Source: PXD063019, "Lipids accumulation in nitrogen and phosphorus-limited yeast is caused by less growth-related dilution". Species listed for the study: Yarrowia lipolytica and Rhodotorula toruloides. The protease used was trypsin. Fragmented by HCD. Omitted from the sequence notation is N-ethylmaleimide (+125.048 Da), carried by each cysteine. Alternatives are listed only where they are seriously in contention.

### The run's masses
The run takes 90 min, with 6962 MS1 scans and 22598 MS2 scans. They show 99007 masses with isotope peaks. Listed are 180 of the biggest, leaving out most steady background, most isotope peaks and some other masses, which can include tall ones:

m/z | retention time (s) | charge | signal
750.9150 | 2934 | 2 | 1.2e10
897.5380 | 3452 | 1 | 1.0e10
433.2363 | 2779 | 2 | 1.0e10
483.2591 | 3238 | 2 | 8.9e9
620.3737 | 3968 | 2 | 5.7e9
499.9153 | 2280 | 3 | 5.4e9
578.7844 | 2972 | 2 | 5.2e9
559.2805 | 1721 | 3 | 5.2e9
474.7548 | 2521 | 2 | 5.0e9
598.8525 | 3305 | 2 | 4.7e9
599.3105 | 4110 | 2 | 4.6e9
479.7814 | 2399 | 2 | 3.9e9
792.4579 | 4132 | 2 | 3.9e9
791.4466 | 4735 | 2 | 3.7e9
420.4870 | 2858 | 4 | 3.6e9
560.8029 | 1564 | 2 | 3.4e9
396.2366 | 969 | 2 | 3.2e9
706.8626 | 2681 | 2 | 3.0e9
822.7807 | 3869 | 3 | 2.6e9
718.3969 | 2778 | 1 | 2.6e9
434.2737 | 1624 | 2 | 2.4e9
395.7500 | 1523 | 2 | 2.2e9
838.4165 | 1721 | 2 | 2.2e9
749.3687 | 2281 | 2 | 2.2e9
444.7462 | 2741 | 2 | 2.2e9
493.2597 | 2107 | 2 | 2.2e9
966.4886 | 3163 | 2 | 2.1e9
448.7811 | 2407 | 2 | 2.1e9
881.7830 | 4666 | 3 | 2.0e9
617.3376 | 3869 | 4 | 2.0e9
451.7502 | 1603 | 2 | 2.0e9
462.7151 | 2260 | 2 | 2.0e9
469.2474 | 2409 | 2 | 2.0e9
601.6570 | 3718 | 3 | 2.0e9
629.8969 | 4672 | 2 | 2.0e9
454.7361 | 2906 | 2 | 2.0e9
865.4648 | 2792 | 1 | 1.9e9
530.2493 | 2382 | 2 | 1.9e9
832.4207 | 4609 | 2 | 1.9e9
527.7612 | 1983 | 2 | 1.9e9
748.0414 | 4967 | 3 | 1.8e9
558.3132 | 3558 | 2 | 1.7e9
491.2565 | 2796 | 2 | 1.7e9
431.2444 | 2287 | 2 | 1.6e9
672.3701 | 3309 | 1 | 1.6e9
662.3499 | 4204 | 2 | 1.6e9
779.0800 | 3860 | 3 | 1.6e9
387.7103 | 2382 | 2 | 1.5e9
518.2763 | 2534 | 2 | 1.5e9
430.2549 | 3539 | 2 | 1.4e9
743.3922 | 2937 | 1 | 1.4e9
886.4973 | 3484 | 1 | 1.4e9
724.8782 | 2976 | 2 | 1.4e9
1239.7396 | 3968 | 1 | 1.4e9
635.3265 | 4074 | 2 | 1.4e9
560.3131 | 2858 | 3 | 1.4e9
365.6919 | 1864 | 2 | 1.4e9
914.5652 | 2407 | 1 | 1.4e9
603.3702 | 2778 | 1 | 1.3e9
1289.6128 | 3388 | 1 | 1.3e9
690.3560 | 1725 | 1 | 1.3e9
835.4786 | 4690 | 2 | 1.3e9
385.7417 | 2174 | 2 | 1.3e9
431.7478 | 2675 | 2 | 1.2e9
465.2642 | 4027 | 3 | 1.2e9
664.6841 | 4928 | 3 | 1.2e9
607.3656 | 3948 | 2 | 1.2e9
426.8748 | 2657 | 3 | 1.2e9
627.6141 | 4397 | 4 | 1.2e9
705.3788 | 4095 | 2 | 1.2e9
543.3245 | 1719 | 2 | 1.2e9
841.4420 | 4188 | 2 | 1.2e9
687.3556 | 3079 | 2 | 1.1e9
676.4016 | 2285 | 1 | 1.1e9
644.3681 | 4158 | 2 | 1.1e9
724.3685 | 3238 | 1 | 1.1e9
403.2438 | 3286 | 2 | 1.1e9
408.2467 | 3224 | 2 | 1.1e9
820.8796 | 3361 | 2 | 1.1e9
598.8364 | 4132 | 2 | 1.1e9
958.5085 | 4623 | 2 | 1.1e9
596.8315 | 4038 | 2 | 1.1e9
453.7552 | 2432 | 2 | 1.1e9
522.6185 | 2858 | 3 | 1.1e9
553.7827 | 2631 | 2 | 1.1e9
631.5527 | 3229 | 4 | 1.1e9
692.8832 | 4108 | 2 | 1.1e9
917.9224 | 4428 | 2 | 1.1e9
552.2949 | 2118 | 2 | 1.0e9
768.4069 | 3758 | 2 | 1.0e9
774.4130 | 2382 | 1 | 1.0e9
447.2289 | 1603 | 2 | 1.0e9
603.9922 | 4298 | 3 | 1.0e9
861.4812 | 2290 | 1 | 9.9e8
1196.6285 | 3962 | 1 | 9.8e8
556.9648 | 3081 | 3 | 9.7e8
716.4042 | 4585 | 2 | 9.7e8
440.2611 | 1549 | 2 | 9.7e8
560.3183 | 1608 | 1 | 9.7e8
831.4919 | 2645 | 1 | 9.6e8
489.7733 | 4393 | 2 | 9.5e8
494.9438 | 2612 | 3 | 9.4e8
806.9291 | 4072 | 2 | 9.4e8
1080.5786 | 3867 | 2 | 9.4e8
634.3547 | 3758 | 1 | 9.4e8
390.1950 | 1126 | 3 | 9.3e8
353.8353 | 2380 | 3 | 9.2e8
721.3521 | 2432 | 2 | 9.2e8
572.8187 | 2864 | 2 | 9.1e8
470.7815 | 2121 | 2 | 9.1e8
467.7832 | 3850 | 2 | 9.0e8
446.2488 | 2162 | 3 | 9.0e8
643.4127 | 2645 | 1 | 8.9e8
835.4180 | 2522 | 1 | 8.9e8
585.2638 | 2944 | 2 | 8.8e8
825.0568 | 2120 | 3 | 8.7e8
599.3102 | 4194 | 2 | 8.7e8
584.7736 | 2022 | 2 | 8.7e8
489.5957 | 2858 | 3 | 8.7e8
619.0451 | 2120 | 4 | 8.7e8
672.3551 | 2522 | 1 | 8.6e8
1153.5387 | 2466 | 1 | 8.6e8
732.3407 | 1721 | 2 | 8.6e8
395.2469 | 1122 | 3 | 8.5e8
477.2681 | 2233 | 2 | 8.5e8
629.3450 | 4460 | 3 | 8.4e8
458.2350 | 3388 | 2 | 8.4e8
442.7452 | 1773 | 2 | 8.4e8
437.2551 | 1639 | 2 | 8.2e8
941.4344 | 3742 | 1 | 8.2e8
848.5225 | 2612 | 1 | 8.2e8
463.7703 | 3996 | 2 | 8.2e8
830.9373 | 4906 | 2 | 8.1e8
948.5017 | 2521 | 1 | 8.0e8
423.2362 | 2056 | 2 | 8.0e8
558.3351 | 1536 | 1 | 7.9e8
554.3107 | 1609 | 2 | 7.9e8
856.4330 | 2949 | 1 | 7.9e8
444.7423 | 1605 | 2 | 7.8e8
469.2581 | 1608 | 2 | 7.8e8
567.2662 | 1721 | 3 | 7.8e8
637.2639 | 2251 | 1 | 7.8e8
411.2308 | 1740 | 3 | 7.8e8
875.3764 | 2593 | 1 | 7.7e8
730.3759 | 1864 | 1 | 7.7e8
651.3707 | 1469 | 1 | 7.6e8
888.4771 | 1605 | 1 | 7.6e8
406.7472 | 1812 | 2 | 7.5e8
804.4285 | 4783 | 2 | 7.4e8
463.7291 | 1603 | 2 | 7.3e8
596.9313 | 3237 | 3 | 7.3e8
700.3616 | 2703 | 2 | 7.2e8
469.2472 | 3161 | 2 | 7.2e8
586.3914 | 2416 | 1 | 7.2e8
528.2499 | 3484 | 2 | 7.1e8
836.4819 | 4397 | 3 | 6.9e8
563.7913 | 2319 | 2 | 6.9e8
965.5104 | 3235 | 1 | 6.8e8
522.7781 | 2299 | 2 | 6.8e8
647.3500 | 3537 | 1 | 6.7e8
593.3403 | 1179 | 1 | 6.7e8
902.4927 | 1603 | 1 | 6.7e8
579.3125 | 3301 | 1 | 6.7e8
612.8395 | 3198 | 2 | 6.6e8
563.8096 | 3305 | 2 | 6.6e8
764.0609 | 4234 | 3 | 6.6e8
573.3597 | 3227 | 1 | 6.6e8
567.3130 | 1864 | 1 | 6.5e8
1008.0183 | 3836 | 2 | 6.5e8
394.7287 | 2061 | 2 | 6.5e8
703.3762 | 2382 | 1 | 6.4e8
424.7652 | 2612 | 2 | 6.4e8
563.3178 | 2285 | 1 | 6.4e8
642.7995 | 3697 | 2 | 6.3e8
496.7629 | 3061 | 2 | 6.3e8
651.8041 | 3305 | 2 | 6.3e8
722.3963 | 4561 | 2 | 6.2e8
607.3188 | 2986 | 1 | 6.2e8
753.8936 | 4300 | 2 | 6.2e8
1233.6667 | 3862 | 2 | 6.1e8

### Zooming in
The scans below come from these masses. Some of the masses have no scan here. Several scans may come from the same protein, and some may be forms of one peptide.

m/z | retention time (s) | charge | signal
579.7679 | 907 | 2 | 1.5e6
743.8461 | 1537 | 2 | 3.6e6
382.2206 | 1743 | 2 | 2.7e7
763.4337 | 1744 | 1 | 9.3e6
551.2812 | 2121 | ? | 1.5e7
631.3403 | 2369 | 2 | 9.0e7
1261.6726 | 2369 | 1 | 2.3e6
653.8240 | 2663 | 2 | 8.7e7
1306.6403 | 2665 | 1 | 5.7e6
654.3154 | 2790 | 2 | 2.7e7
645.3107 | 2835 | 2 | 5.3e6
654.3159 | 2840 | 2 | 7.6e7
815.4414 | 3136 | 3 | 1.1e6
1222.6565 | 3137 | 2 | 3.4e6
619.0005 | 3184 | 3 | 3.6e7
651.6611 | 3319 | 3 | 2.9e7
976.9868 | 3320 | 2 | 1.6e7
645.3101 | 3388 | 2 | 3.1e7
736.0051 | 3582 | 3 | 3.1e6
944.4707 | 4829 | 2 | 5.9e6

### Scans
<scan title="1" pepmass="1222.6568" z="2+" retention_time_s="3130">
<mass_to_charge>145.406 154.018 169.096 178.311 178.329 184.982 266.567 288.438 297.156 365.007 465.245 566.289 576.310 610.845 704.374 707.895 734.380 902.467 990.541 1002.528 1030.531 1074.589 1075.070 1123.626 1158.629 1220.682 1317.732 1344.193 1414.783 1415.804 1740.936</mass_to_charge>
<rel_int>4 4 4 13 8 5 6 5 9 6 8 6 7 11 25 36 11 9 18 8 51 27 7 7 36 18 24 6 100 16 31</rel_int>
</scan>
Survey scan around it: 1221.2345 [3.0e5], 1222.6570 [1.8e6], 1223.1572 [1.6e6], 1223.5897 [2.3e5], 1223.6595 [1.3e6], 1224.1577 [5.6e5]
Ions assigned: 1123.626 -> y11 | 1220.682 -> y12 +P | 1317.732 -> y13 +P | 1414.783 -> y14 +P | 707.895 -> y14^2+ | 1740.936 -> y18 | 990.541 -> y21^2+ +PAA | 1074.589 -> y23^2+ +PA | 1158.629 -> y25^2+ +PA | 297.156 -> b4 | 465.245 -> b6 +PA | 704.374 -> b9 +PAA | 902.467 -> b11 +PT | 1030.531 -> b13 +GA | 169.096 -> int. AP
Proposed sequence: GAPAPAPAAPTGAPPPPPPPPPAPPTR - very likely
Source protein: a variant or close relative of RHTO0S01e03004g1_1 (RHTO0S_01e03004g, A0A061ADG5)

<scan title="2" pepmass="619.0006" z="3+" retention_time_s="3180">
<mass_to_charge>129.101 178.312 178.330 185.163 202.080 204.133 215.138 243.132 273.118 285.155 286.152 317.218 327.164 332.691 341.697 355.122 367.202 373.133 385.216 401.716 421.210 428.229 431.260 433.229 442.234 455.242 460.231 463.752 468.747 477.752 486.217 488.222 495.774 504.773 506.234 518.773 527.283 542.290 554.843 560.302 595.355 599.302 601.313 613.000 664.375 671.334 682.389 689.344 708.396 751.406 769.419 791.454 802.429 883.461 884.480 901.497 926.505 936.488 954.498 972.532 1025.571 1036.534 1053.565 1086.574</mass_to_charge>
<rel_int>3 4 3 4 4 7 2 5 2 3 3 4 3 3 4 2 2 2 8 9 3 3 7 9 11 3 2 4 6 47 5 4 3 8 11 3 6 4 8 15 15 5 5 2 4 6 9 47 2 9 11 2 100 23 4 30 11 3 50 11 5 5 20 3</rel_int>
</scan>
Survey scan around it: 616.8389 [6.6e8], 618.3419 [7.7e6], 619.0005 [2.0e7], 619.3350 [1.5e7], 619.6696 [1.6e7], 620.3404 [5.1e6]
Ions assigned: 204.133 -> y2 +GK | 317.218 -> y3 +L | 431.260 -> y4 +N | 560.302 -> y5 +E | 689.344 -> y6 +E | 802.429 -> y7 +I | 401.716 -> y7^2+ | 901.497 -> y8 +V | 972.532 -> y9 +A | 1086.574 -> y10 +N | 286.152 -> b2 +Q(+0.98)R | 385.216 -> b3 +V | 595.355 -> b5 +PL | 682.389 -> b6 +S | 341.697 -> b6^2+ | 769.419 -> b7 +S | 883.461 -> b8 +N | 442.234 -> b8^2+ | 954.498 -> b9 +A | 477.752 -> b9^2+ | 1053.565 -> b10 +V | 527.283 -> b10^2+ | 129.101 -> y1-H2O | 542.290 -> y5-H2O | 671.334 -> y6-H2O | 664.375 -> b6-H2O | 332.691 -> b6-H2O^2+ | 751.406 -> b7-H2O | 433.229 -> b8-H2O^2+ | 936.488 -> b9-H2O | 468.747 -> b9-H2O^2+ | 1036.534 -> b10-NH3 | 518.773 -> b10-NH3^2+ | 926.505 -> a9 | 1025.571 -> a10 | 613.000 -> p-H2O^3+ | 202.080 -> int. SN | 215.138 -> int. IE-CO | 243.132 -> int. IE | 273.118 -> int. SNA | 285.155 -> int. NAV | 355.122 -> int. EEN-H2O | 373.133 -> int. EEN | 486.217 -> int. IEEN
Proposed sequence: Q(+0.98)RVPLSSNAVIEENLGK - near certain
Source protein: RHTO0S09e06502g1_1 (RHTO0S_09e06502g, A0A061BCB1)

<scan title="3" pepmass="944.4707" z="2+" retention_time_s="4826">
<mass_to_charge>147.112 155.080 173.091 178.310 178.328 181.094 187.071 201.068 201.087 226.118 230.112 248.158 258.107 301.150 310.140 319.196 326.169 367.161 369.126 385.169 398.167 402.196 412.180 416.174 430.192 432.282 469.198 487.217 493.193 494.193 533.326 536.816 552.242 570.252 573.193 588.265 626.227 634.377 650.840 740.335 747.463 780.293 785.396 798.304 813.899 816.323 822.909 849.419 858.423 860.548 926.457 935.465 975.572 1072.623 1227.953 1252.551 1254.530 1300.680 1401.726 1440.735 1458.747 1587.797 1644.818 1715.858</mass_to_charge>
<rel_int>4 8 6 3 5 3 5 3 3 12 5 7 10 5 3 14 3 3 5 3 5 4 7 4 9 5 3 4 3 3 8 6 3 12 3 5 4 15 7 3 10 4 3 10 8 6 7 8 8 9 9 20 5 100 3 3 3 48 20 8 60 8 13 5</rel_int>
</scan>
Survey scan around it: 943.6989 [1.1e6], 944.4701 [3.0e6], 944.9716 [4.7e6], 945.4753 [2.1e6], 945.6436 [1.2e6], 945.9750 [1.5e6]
Ions assigned: 147.112 -> y1 +K | 248.158 -> y2 +T | 319.196 -> y3 +A | 432.282 -> y4 +L | 533.326 -> y5 +T | 634.377 -> y6 +T | 747.463 -> y7 +L | 860.548 -> y8 +L | 975.572 -> y9 +D | 1072.623 -> y10 +P | 536.816 -> y10^2+ | 1300.680 -> y11 +C | 650.840 -> y11^2+ | 1401.726 -> y12 +T | 1458.747 -> y13 +G | 1587.797 -> y14 +E | 1644.818 -> y15 +G | 822.909 -> y15^2+ | 1715.858 -> y16 +A | 858.423 -> y16^2+ | 173.091 -> b2 +AT | 301.150 -> b4 +AG | 430.192 -> b5 +E | 487.217 -> b6 +G | 588.265 -> b7 +T | 816.323 -> b8 +C | 1440.735 -> y13-H2O | 785.396 -> y14-H2O^2+ | 813.899 -> y15-H2O^2+ | 849.419 -> y16-H2O^2+ | 155.080 -> b2-H2O | 226.118 -> b3-H2O | 412.180 -> b5-H2O | 469.198 -> b6-H2O | 570.252 -> b7-H2O | 798.304 -> b8-H2O | 402.196 -> a5 | 935.465 -> p-H2O^2+ | 187.071 -> int. GE | 230.112 -> int. TAG | 258.107 -> int. AGE | 326.169 -> int. PDL
Proposed sequence: ATAGEGTCPDLLTTLATK - near certain
Source protein: TFIID and SAGA subunit (AAT19DRAFT_13475, A0A2T0AEN7)

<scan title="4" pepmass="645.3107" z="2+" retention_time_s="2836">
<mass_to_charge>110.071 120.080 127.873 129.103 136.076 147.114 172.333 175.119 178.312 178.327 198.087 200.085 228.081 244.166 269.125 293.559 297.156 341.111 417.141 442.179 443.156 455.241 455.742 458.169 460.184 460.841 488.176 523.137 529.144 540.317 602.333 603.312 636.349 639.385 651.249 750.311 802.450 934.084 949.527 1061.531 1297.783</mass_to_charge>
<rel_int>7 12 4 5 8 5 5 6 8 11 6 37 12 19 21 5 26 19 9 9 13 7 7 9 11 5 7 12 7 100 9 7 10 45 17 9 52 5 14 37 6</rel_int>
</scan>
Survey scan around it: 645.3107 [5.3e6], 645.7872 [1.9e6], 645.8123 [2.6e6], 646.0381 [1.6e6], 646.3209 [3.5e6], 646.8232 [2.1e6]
Ions assigned: 147.114 -> y1 +K | 244.166 -> y2 +P | 540.317 -> y5 +PAQ | 639.385 -> y6 +V | 802.450 -> y7 +Y | 949.527 -> y8 +F | 341.111 -> b4 | 488.176 -> b5 +F | 651.249 -> b6 +Y | 750.311 -> b7 +V | 129.103 -> y1-H2O | 198.087 -> a3 | 460.184 -> a5 | 297.156 -> int. PAQ | 417.141 -> int. N(-17.03)GDF | 120.080 -> immonium F | 136.076 -> immonium Y
Proposed sequence: AN(-17.03)GDFYVPAQPK - likely
Source protein: RHTO0S09e06502g1_1 (RHTO0S_09e06502g, A0A061BCB1), if the peptide is right

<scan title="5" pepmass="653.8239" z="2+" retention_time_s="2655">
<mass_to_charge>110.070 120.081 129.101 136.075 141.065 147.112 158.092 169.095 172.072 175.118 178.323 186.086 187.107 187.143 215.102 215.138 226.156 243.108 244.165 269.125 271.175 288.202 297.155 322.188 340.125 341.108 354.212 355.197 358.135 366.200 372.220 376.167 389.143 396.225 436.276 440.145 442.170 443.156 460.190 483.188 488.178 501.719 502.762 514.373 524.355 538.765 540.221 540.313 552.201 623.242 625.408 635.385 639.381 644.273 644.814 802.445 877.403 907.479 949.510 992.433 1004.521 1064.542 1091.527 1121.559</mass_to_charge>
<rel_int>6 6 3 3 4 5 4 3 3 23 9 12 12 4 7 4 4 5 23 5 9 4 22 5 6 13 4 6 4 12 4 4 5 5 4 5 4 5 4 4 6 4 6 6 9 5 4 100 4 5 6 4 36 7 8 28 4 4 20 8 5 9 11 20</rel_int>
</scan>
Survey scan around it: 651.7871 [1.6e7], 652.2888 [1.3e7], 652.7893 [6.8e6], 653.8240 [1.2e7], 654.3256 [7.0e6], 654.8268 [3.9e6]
Ions assigned: 147.112 -> y1 +K | 244.165 -> y2 +P | 372.220 -> y3 +Q | 540.313 -> y5 +PA | 639.381 -> y6 +V | 802.445 -> y7 +Y | 949.510 -> y8 +F | 1064.542 -> y9 +D | 1121.559 -> y10 +G | 186.086 -> b2 +AN | 243.108 -> b3 +G | 358.135 -> b4 +D | 129.101 -> y1-H2O | 226.156 -> y2-H2O | 354.212 -> y3-H2O | 355.197 -> y3-NH3 | 340.125 -> b4-H2O | 341.108 -> b4-NH3 | 488.178 -> b5-NH3 | 158.092 -> a2 | 644.814 -> p-H2O^2+ | 169.095 -> int. PA | 172.072 -> int. NG | 297.155 -> int. PAQ | 396.225 -> int. VPAQ | 483.188 -> int. GDFY | 120.081 -> immonium F | 136.075 -> immonium Y
Proposed sequence: ANGDFYVPAQPK - near certain
Source protein: RHTO0S09e06502g1_1 (RHTO0S_09e06502g, A0A061BCB1)

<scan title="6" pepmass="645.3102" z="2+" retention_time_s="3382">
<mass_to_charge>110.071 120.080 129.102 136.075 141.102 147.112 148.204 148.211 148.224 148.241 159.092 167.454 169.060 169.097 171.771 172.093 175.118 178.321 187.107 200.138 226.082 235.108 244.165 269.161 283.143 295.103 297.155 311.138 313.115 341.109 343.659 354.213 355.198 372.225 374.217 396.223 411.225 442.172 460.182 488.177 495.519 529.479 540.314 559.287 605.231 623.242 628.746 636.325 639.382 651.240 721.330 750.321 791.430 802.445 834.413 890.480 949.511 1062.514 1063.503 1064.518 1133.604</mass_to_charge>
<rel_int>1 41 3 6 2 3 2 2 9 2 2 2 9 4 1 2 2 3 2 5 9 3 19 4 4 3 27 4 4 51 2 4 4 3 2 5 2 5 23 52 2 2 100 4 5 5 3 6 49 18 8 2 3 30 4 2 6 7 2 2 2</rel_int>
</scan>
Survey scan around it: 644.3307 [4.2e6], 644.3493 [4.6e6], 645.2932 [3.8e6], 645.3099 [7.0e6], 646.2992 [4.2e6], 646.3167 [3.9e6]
Compared with scan 5, the neutral mass is about 17.03 Da lighter. Shared peaks include scan 5's y1, y2, y3, y5, y6, y7 and y8. Shifted by that mass: that scan's b2 to 169.060, b3 to 226.082, b4 to 341.109.
Ions assigned: 147.112 -> y1 +K | 244.165 -> y2 +P | 372.225 -> y3 +Q | 540.314 -> y5 +PA | 639.382 -> y6 +V | 802.445 -> y7 +Y | 949.511 -> y8 +F | 169.060 -> b2 +AN(-17.03) | 226.082 -> b3 +G | 341.109 -> b4 +D | 488.177 -> b5 +F | 651.240 -> b6 +Y | 129.102 -> y1-H2O | 354.213 -> y3-H2O | 355.198 -> y3-NH3 | 313.115 -> a4 | 460.182 -> a5 | 623.242 -> a6 | 141.102 -> int. PA-CO | 169.097 -> int. PA | 283.143 -> int. FY-CO | 297.155 -> int. PAQ | 311.138 -> int. FY | 396.223 -> int. VPAQ | 120.080 -> immonium F | 136.075 -> immonium Y
Proposed sequence: AN(-17.03)GDFYVPAQPK - likely
Source protein: RHTO0S09e06502g1_1 (RHTO0S_09e06502g, A0A061BCB1), if the peptide is right

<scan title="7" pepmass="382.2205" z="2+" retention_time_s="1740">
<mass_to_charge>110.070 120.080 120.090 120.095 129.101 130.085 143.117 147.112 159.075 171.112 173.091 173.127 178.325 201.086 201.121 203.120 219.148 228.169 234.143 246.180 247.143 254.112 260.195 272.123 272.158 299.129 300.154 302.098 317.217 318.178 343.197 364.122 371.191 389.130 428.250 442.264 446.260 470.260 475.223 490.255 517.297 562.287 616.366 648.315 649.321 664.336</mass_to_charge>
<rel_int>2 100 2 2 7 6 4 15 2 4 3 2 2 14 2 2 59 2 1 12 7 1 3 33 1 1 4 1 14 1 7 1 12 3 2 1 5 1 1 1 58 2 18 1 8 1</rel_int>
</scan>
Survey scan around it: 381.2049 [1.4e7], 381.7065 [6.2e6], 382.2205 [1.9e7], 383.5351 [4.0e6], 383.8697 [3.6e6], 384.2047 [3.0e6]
Ions assigned: 147.112 -> y1 +K | 246.180 -> y2 +V | 317.217 -> y3 +A | 446.260 -> y4 +E | 517.297 -> y5 +A | 616.366 -> y6 +V | 247.143 -> b2 +FV | 318.178 -> b3 +A | 129.101 -> y1-H2O | 130.085 -> y1-NH3 | 228.169 -> y2-H2O | 428.250 -> y4-H2O | 219.148 -> a2 | 143.117 -> int. VA-CO | 171.112 -> int. VA | 173.091 -> int. AE-CO | 201.086 -> int. AE | 254.112 -> int. AEA-H2O | 272.123 -> int. AEA | 300.154 -> int. VAE | 371.191 -> int. VAEA | 120.080 -> immonium F
Proposed sequence: FVAEAVK - very likely
Source protein: Uncharacterized protein (FGENESH: predicted gene_17.113, A0A0K3CP54)

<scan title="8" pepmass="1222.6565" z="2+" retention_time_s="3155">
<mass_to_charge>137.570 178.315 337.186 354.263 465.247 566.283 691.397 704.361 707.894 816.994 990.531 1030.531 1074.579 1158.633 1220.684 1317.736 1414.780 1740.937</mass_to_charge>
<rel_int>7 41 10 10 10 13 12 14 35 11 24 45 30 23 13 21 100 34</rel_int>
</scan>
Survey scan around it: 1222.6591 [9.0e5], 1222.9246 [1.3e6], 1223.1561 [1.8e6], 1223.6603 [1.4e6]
The same precursor as scan 1 and at about the same time. The peaks in common include that scan's y12, y13, y14, y14^2+, y18, y21^2+, y23^2+ and y25^2+.
Ions assigned: 1220.684 -> y12 | 1317.736 -> y13 +P | 1414.780 -> y14 +P | 707.894 -> y14^2+ | 1740.937 -> y18 | 990.531 -> y21^2+ +PAA | 1074.579 -> y23^2+ +PA | 1158.633 -> y25^2+ +PA | 465.247 -> b6 | 704.361 -> b9 +PAA | 1030.531 -> b13 | 337.186 -> int. APAP
Proposed sequence: GAPAPAPAAPTGAPPPPPPPPPAPPTR - very likely
Source protein: a variant or close relative of RHTO0S01e03004g1_1 (RHTO0S_01e03004g, A0A061ADG5)

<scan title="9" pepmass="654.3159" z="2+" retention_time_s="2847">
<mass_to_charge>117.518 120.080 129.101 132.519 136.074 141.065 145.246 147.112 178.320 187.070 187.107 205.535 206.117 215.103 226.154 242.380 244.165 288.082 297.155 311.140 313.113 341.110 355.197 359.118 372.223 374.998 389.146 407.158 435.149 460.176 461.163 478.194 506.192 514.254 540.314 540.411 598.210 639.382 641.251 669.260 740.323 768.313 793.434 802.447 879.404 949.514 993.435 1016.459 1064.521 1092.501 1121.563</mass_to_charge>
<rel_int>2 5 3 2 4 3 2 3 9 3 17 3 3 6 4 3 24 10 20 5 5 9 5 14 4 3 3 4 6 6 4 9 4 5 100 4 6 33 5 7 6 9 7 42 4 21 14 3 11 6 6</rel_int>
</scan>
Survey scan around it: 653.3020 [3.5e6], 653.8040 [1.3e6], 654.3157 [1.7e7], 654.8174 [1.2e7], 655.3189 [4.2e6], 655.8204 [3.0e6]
Relative to scan 5, the neutral mass is about 0.98 Da heavier. Recurring here: that scan's y2, y3, y5, y6, y7, y8, y9 and y10. Shifted by that mass: that scan's b2 to 187.070, b4 to 359.118.
Ions assigned: 147.112 -> y1 +K | 244.165 -> y2 +P | 372.223 -> y3 +Q | 540.314 -> y5 +PA | 639.382 -> y6 +V | 802.447 -> y7 +Y | 949.514 -> y8 +F | 1064.521 -> y9 +D | 1121.563 -> y10 +G | 187.070 -> b2 +AN(+0.98) | 359.118 -> b4 +GD | 506.192 -> b5 +F | 669.260 -> b6 +Y | 768.313 -> b7 +V | 129.101 -> y1-H2O | 226.154 -> y2-H2O | 355.197 -> y3-NH3 | 341.110 -> b4-H2O | 478.194 -> a5 | 641.251 -> a6 | 740.323 -> a7 | 288.082 -> int. N(+0.98)GD | 297.155 -> int. PAQ | 311.140 -> int. FY | 435.149 -> int. N(+0.98)GDF | 120.080 -> immonium F | 136.074 -> immonium Y
Proposed sequence: AN(+0.98)GDFYVPAQPK - near certain
Source protein: RHTO0S09e06502g1_1 (RHTO0S_09e06502g, A0A061BCB1)

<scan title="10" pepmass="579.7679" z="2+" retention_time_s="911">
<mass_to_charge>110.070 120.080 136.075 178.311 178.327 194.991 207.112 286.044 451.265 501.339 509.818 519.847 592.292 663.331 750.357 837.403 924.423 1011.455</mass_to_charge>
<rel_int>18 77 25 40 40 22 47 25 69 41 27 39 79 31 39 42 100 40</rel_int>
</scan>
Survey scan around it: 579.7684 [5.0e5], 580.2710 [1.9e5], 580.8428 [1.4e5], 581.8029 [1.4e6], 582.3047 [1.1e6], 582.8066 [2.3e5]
Ions assigned: 592.292 -> y6 | 663.331 -> y7 +A | 750.357 -> y8 +S | 924.423 -> y10 +SS | 1011.455 -> y11 +S | 207.112 -> a2 | 120.080 -> immonium F
Proposed sequence: FSSSSAPSSSSK - very likely

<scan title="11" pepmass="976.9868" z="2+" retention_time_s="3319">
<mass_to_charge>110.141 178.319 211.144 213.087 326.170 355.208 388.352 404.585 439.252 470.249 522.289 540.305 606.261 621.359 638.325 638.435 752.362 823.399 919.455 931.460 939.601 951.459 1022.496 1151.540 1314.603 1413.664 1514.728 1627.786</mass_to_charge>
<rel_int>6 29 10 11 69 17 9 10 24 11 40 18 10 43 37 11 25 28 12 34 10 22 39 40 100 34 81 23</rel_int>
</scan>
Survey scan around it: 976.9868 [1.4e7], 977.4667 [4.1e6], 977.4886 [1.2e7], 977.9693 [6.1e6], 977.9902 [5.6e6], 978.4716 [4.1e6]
Ions assigned: 355.208 -> y3 +HAK | 638.325 -> y6 +PAD | 752.362 -> y7 +N | 823.399 -> y8 +A | 951.459 -> y9 +Q | 1022.496 -> y10 +A | 1151.540 -> y11 +E | 1314.603 -> y12 +Y | 1413.664 -> y13 +V | 1514.728 -> y14 +T | 1627.786 -> y15 +I | 919.455 -> y17^2+ +PI | 213.087 -> b2 +DP | 326.170 -> b3 +I | 439.252 -> b4 +I | 540.305 -> b5 +T | 931.460 -> b8 +VYE | 522.289 -> b5-H2O | 621.359 -> b6-H2O | 211.144 -> int. PI
Proposed sequence: DPIITVYEAQANPADHAK - near certain
Source protein: RHTO0S10e00716g1_1 (RHTO0S_10e00716g, A0A061BCW2)

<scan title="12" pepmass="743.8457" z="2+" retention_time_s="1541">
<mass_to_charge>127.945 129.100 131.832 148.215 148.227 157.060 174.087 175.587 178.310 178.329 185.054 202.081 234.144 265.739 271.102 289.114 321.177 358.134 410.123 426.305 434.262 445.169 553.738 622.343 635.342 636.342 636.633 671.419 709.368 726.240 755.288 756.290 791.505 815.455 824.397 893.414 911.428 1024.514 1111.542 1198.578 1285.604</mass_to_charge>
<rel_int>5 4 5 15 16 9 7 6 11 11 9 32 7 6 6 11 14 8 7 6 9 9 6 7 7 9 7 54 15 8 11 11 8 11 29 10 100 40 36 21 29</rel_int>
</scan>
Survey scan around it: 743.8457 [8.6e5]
Ions assigned: 234.144 -> y2 +SK | 321.177 -> y3 +S | 434.262 -> y4 +L | 622.343 -> y6 +ST | 709.368 -> y7 +S | 824.397 -> y8 +D | 911.428 -> y9 +S | 1024.514 -> y10 +I | 1111.542 -> y11 +S | 1198.578 -> y12 +S | 1285.604 -> y13 +S | 202.081 -> b2 +SN | 289.114 -> b3 +S | 129.100 -> y1-H2O | 893.414 -> y9-H2O | 185.054 -> b2-NH3 | 271.102 -> b3-H2O | 358.134 -> b4-H2O | 445.169 -> b5-H2O | 174.087 -> a2
Proposed sequence: SNSSSISDSSTLSSK - near certain
Source protein: BY PROTMAP: gi|342321288|gb|EGU13222.1| zinc metalloprotease [Rhodotorula glutinis ATCC 204091] (FGENESH: predicted gene_9.365, A0A0K3CJR0)

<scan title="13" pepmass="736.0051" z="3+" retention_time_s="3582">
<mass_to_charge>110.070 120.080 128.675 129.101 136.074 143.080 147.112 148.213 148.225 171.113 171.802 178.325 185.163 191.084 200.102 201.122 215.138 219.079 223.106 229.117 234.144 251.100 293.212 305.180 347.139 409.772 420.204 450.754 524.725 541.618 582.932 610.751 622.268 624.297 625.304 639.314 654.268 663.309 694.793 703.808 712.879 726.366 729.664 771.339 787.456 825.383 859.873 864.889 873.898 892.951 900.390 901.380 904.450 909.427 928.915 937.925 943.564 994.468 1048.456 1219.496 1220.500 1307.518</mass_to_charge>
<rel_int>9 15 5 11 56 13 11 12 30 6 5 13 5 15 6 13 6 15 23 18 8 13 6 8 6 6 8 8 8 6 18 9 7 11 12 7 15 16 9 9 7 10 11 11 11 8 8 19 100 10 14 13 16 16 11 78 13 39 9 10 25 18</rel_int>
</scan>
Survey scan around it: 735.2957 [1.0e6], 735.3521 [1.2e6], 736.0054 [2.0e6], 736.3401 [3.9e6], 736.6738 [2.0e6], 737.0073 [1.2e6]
Ions assigned: 147.112 -> y1 +K | 825.383 -> y15^2+ | 873.898 -> y16^2+ +P | 909.427 -> y17^2+ +A | 937.925 -> y18^2+ +G | 994.468 -> y19^2+ +I | 219.079 -> b2 +SM | 864.889 -> b17^2+ | 129.101 -> y1-H2O | 928.915 -> y18-H2O^2+ | 191.084 -> a2 | 110.070 -> immonium H | 120.080 -> immonium F
Proposed sequence: SMIGAPTGFSHVAHMGFDSEK - very likely
Source protein: RHTO0S01e03004g1_1 (RHTO0S_01e03004g, A0A061ADG5)

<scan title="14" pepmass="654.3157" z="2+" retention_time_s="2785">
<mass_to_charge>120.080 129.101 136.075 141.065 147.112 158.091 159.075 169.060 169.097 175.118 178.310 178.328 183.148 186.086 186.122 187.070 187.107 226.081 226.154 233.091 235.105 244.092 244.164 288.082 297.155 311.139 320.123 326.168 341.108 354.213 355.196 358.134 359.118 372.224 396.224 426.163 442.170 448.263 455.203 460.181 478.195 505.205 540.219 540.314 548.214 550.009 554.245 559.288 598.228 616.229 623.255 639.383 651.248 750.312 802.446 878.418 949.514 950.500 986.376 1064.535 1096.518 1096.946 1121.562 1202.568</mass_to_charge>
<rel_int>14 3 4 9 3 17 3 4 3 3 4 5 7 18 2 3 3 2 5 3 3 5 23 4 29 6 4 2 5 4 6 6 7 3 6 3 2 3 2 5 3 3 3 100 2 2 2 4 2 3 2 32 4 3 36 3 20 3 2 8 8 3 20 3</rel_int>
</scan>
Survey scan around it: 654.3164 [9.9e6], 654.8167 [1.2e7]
Same precursor as scan 9. Recurring here: scan 9's y2, y3, y5, y6, y7, y8, y9 and y10.
Ions assigned: 147.112 -> y1 +K | 244.164 -> y2 +P | 372.224 -> y3 +Q | 540.314 -> y5 +PA | 639.383 -> y6 +V | 802.446 -> y7 +Y | 949.514 -> y8 +F | 1064.535 -> y9 +D | 1121.562 -> y10 +G | 187.070 -> b2 +AN(+0.98) | 244.092 -> b3 +G | 359.118 -> b4 +D | 129.101 -> y1-H2O | 226.154 -> y2-H2O | 354.213 -> y3-H2O | 355.196 -> y3-NH3 | 169.060 -> b2-H2O | 226.081 -> b3-H2O | 341.108 -> b4-H2O | 651.248 -> b6-H2O | 750.312 -> b7-H2O | 159.075 -> a2 | 169.097 -> int. PA | 288.082 -> int. N(+0.98)GD | 297.155 -> int. PAQ | 311.139 -> int. FY | 320.123 -> int. GDF | 396.224 -> int. VPAQ | 426.163 -> int. DFY | 120.080 -> immonium F | 136.075 -> immonium Y
Proposed sequence: AN(+0.98)GDFYVPAQPK - near certain
Source protein: RHTO0S09e06502g1_1 (RHTO0S_09e06502g, A0A061BCB1)

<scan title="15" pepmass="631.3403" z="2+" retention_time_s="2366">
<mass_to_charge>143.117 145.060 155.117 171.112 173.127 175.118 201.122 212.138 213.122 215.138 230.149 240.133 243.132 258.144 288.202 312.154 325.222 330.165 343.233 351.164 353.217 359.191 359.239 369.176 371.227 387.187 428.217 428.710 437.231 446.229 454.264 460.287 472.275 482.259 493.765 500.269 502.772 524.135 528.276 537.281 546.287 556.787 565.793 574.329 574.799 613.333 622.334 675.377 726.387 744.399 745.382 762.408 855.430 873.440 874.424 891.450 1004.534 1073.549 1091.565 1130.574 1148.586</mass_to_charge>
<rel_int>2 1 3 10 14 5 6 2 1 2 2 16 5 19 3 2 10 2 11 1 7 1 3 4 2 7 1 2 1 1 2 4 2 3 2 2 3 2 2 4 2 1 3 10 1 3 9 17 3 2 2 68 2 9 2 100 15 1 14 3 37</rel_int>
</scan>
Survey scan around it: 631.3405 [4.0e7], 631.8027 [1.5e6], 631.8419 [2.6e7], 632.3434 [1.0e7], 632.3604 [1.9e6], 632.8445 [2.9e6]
Ions assigned: 175.118 -> y1 +R | 288.202 -> y2 +L | 359.239 -> y3 +A | 460.287 -> y4 +T | 574.329 -> y5 +N | 675.377 -> y6 +T | 762.408 -> y7 +S | 891.450 -> y8 +E | 446.229 -> y8^2+ | 1004.534 -> y9 +I | 502.772 -> y9^2+ | 1091.565 -> y10 +S | 546.287 -> y10^2+ | 1148.586 -> y11 +G | 574.799 -> y11^2+ | 171.112 -> b2 +IG | 258.144 -> b3 +S | 371.227 -> b4 +I | 500.269 -> b5 +E | 744.399 -> y7-H2O | 745.382 -> y7-NH3 | 873.440 -> y8-H2O | 874.424 -> y8-NH3 | 493.765 -> y9-H2O^2+ | 1073.549 -> y10-H2O | 537.281 -> y10-H2O^2+ | 1130.574 -> y11-H2O | 565.793 -> y11-H2O^2+ | 240.133 -> b3-H2O | 353.217 -> b4-H2O | 482.259 -> b5-H2O | 143.117 -> a2 | 230.149 -> a3 | 343.233 -> a4 | 472.275 -> a5 | 622.334 -> p-H2O^2+ | 145.060 -> int. GS | 173.127 -> int. SI-CO | 201.122 -> int. SI | 215.138 -> int. IE-CO | 243.132 -> int. IE | 312.154 -> int. SIE-H2O | 330.165 -> int. SIE | 387.187 -> int. GSIE
Proposed sequence: IGSIESTNTALR - near certain
Source protein: Uncharacterized protein (FGENESH: predicted gene_17.113, A0A0K3CP54)

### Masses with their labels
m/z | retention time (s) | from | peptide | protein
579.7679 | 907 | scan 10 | FSSSSAPSSSSK | -
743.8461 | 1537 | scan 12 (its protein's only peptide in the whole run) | SNSSSISDSSTLSSK | BY PROTMAP: gi|342321288|gb|EGU13222.1| zinc metalloprotease [Rhodotorula glutinis ATCC 204091] (A0A0K3CJR0) (rests on one peptide)
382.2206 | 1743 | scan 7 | FVAEAVK | Uncharacterized protein (A0A0K3CP54)
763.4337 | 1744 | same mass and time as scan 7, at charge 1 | FVAEAVK | Uncharacterized protein (A0A0K3CP54)
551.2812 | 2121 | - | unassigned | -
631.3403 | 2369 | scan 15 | IGSIESTNTALR | Uncharacterized protein (A0A0K3CP54)
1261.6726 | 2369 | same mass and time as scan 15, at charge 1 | IGSIESTNTALR | Uncharacterized protein (A0A0K3CP54)
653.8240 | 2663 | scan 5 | ANGDFYVPAQPK | RHTO0S09e06502g1_1 (A0A061BCB1)
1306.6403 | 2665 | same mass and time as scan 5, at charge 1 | ANGDFYVPAQPK | RHTO0S09e06502g1_1 (A0A061BCB1)
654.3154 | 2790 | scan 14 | AN(+0.98)GDFYVPAQPK | RHTO0S09e06502g1_1 (A0A061BCB1)
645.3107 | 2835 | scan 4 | AN(-17.03)GDFYVPAQPK (uncertain) | RHTO0S09e06502g1_1 (A0A061BCB1), if the peptide is right
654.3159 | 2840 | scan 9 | AN(+0.98)GDFYVPAQPK | RHTO0S09e06502g1_1 (A0A061BCB1)
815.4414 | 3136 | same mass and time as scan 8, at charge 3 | GAPAPAPAAPTGAPPPPPPPPPAPPTR | a variant or close relative of RHTO0S01e03004g1_1 (A0A061ADG5)
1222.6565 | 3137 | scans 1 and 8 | GAPAPAPAAPTGAPPPPPPPPPAPPTR | a variant or close relative of RHTO0S01e03004g1_1 (A0A061ADG5)
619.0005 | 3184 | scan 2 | Q(+0.98)RVPLSSNAVIEENLGK | RHTO0S09e06502g1_1 (A0A061BCB1)
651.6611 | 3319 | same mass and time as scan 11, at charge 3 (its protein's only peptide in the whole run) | DPIITVYEAQANPADHAK | RHTO0S10e00716g1_1 (A0A061BCW2) (rests on one peptide)
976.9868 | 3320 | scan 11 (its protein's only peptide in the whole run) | DPIITVYEAQANPADHAK | RHTO0S10e00716g1_1 (A0A061BCW2) (rests on one peptide)
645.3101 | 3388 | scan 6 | AN(-17.03)GDFYVPAQPK (uncertain) | RHTO0S09e06502g1_1 (A0A061BCB1), if the peptide is right
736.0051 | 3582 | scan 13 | SMIGAPTGFSHVAHMGFDSEK | RHTO0S01e03004g1_1 (A0A061ADG5)
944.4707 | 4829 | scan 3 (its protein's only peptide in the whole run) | ATAGEGTCPDLLTTLATK | TFIID and SAGA subunit (A0A2T0AEN7) (rests on one peptide)

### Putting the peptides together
- Scans 1, 8 and 13: 2 peptides of RHTO0S01e03004g1_1 (RHTO0S_01e03004g, A0A061ADG5) or of its close relatives.
- Scans 2, 5, 9 and 14: 2 peptides of RHTO0S09e06502g1_1 (RHTO0S_09e06502g, A0A061BCB1). These scans cover residues 71-82 and 159-175 of its 243 residues. Scans 4 and 6 may belong here too.
- Scans 7 and 15: 2 peptides of Uncharacterized protein (FGENESH: predicted gene_17.113, A0A0K3CP54). These scans cover residues 255-261 and 685-696 of its 991 residues.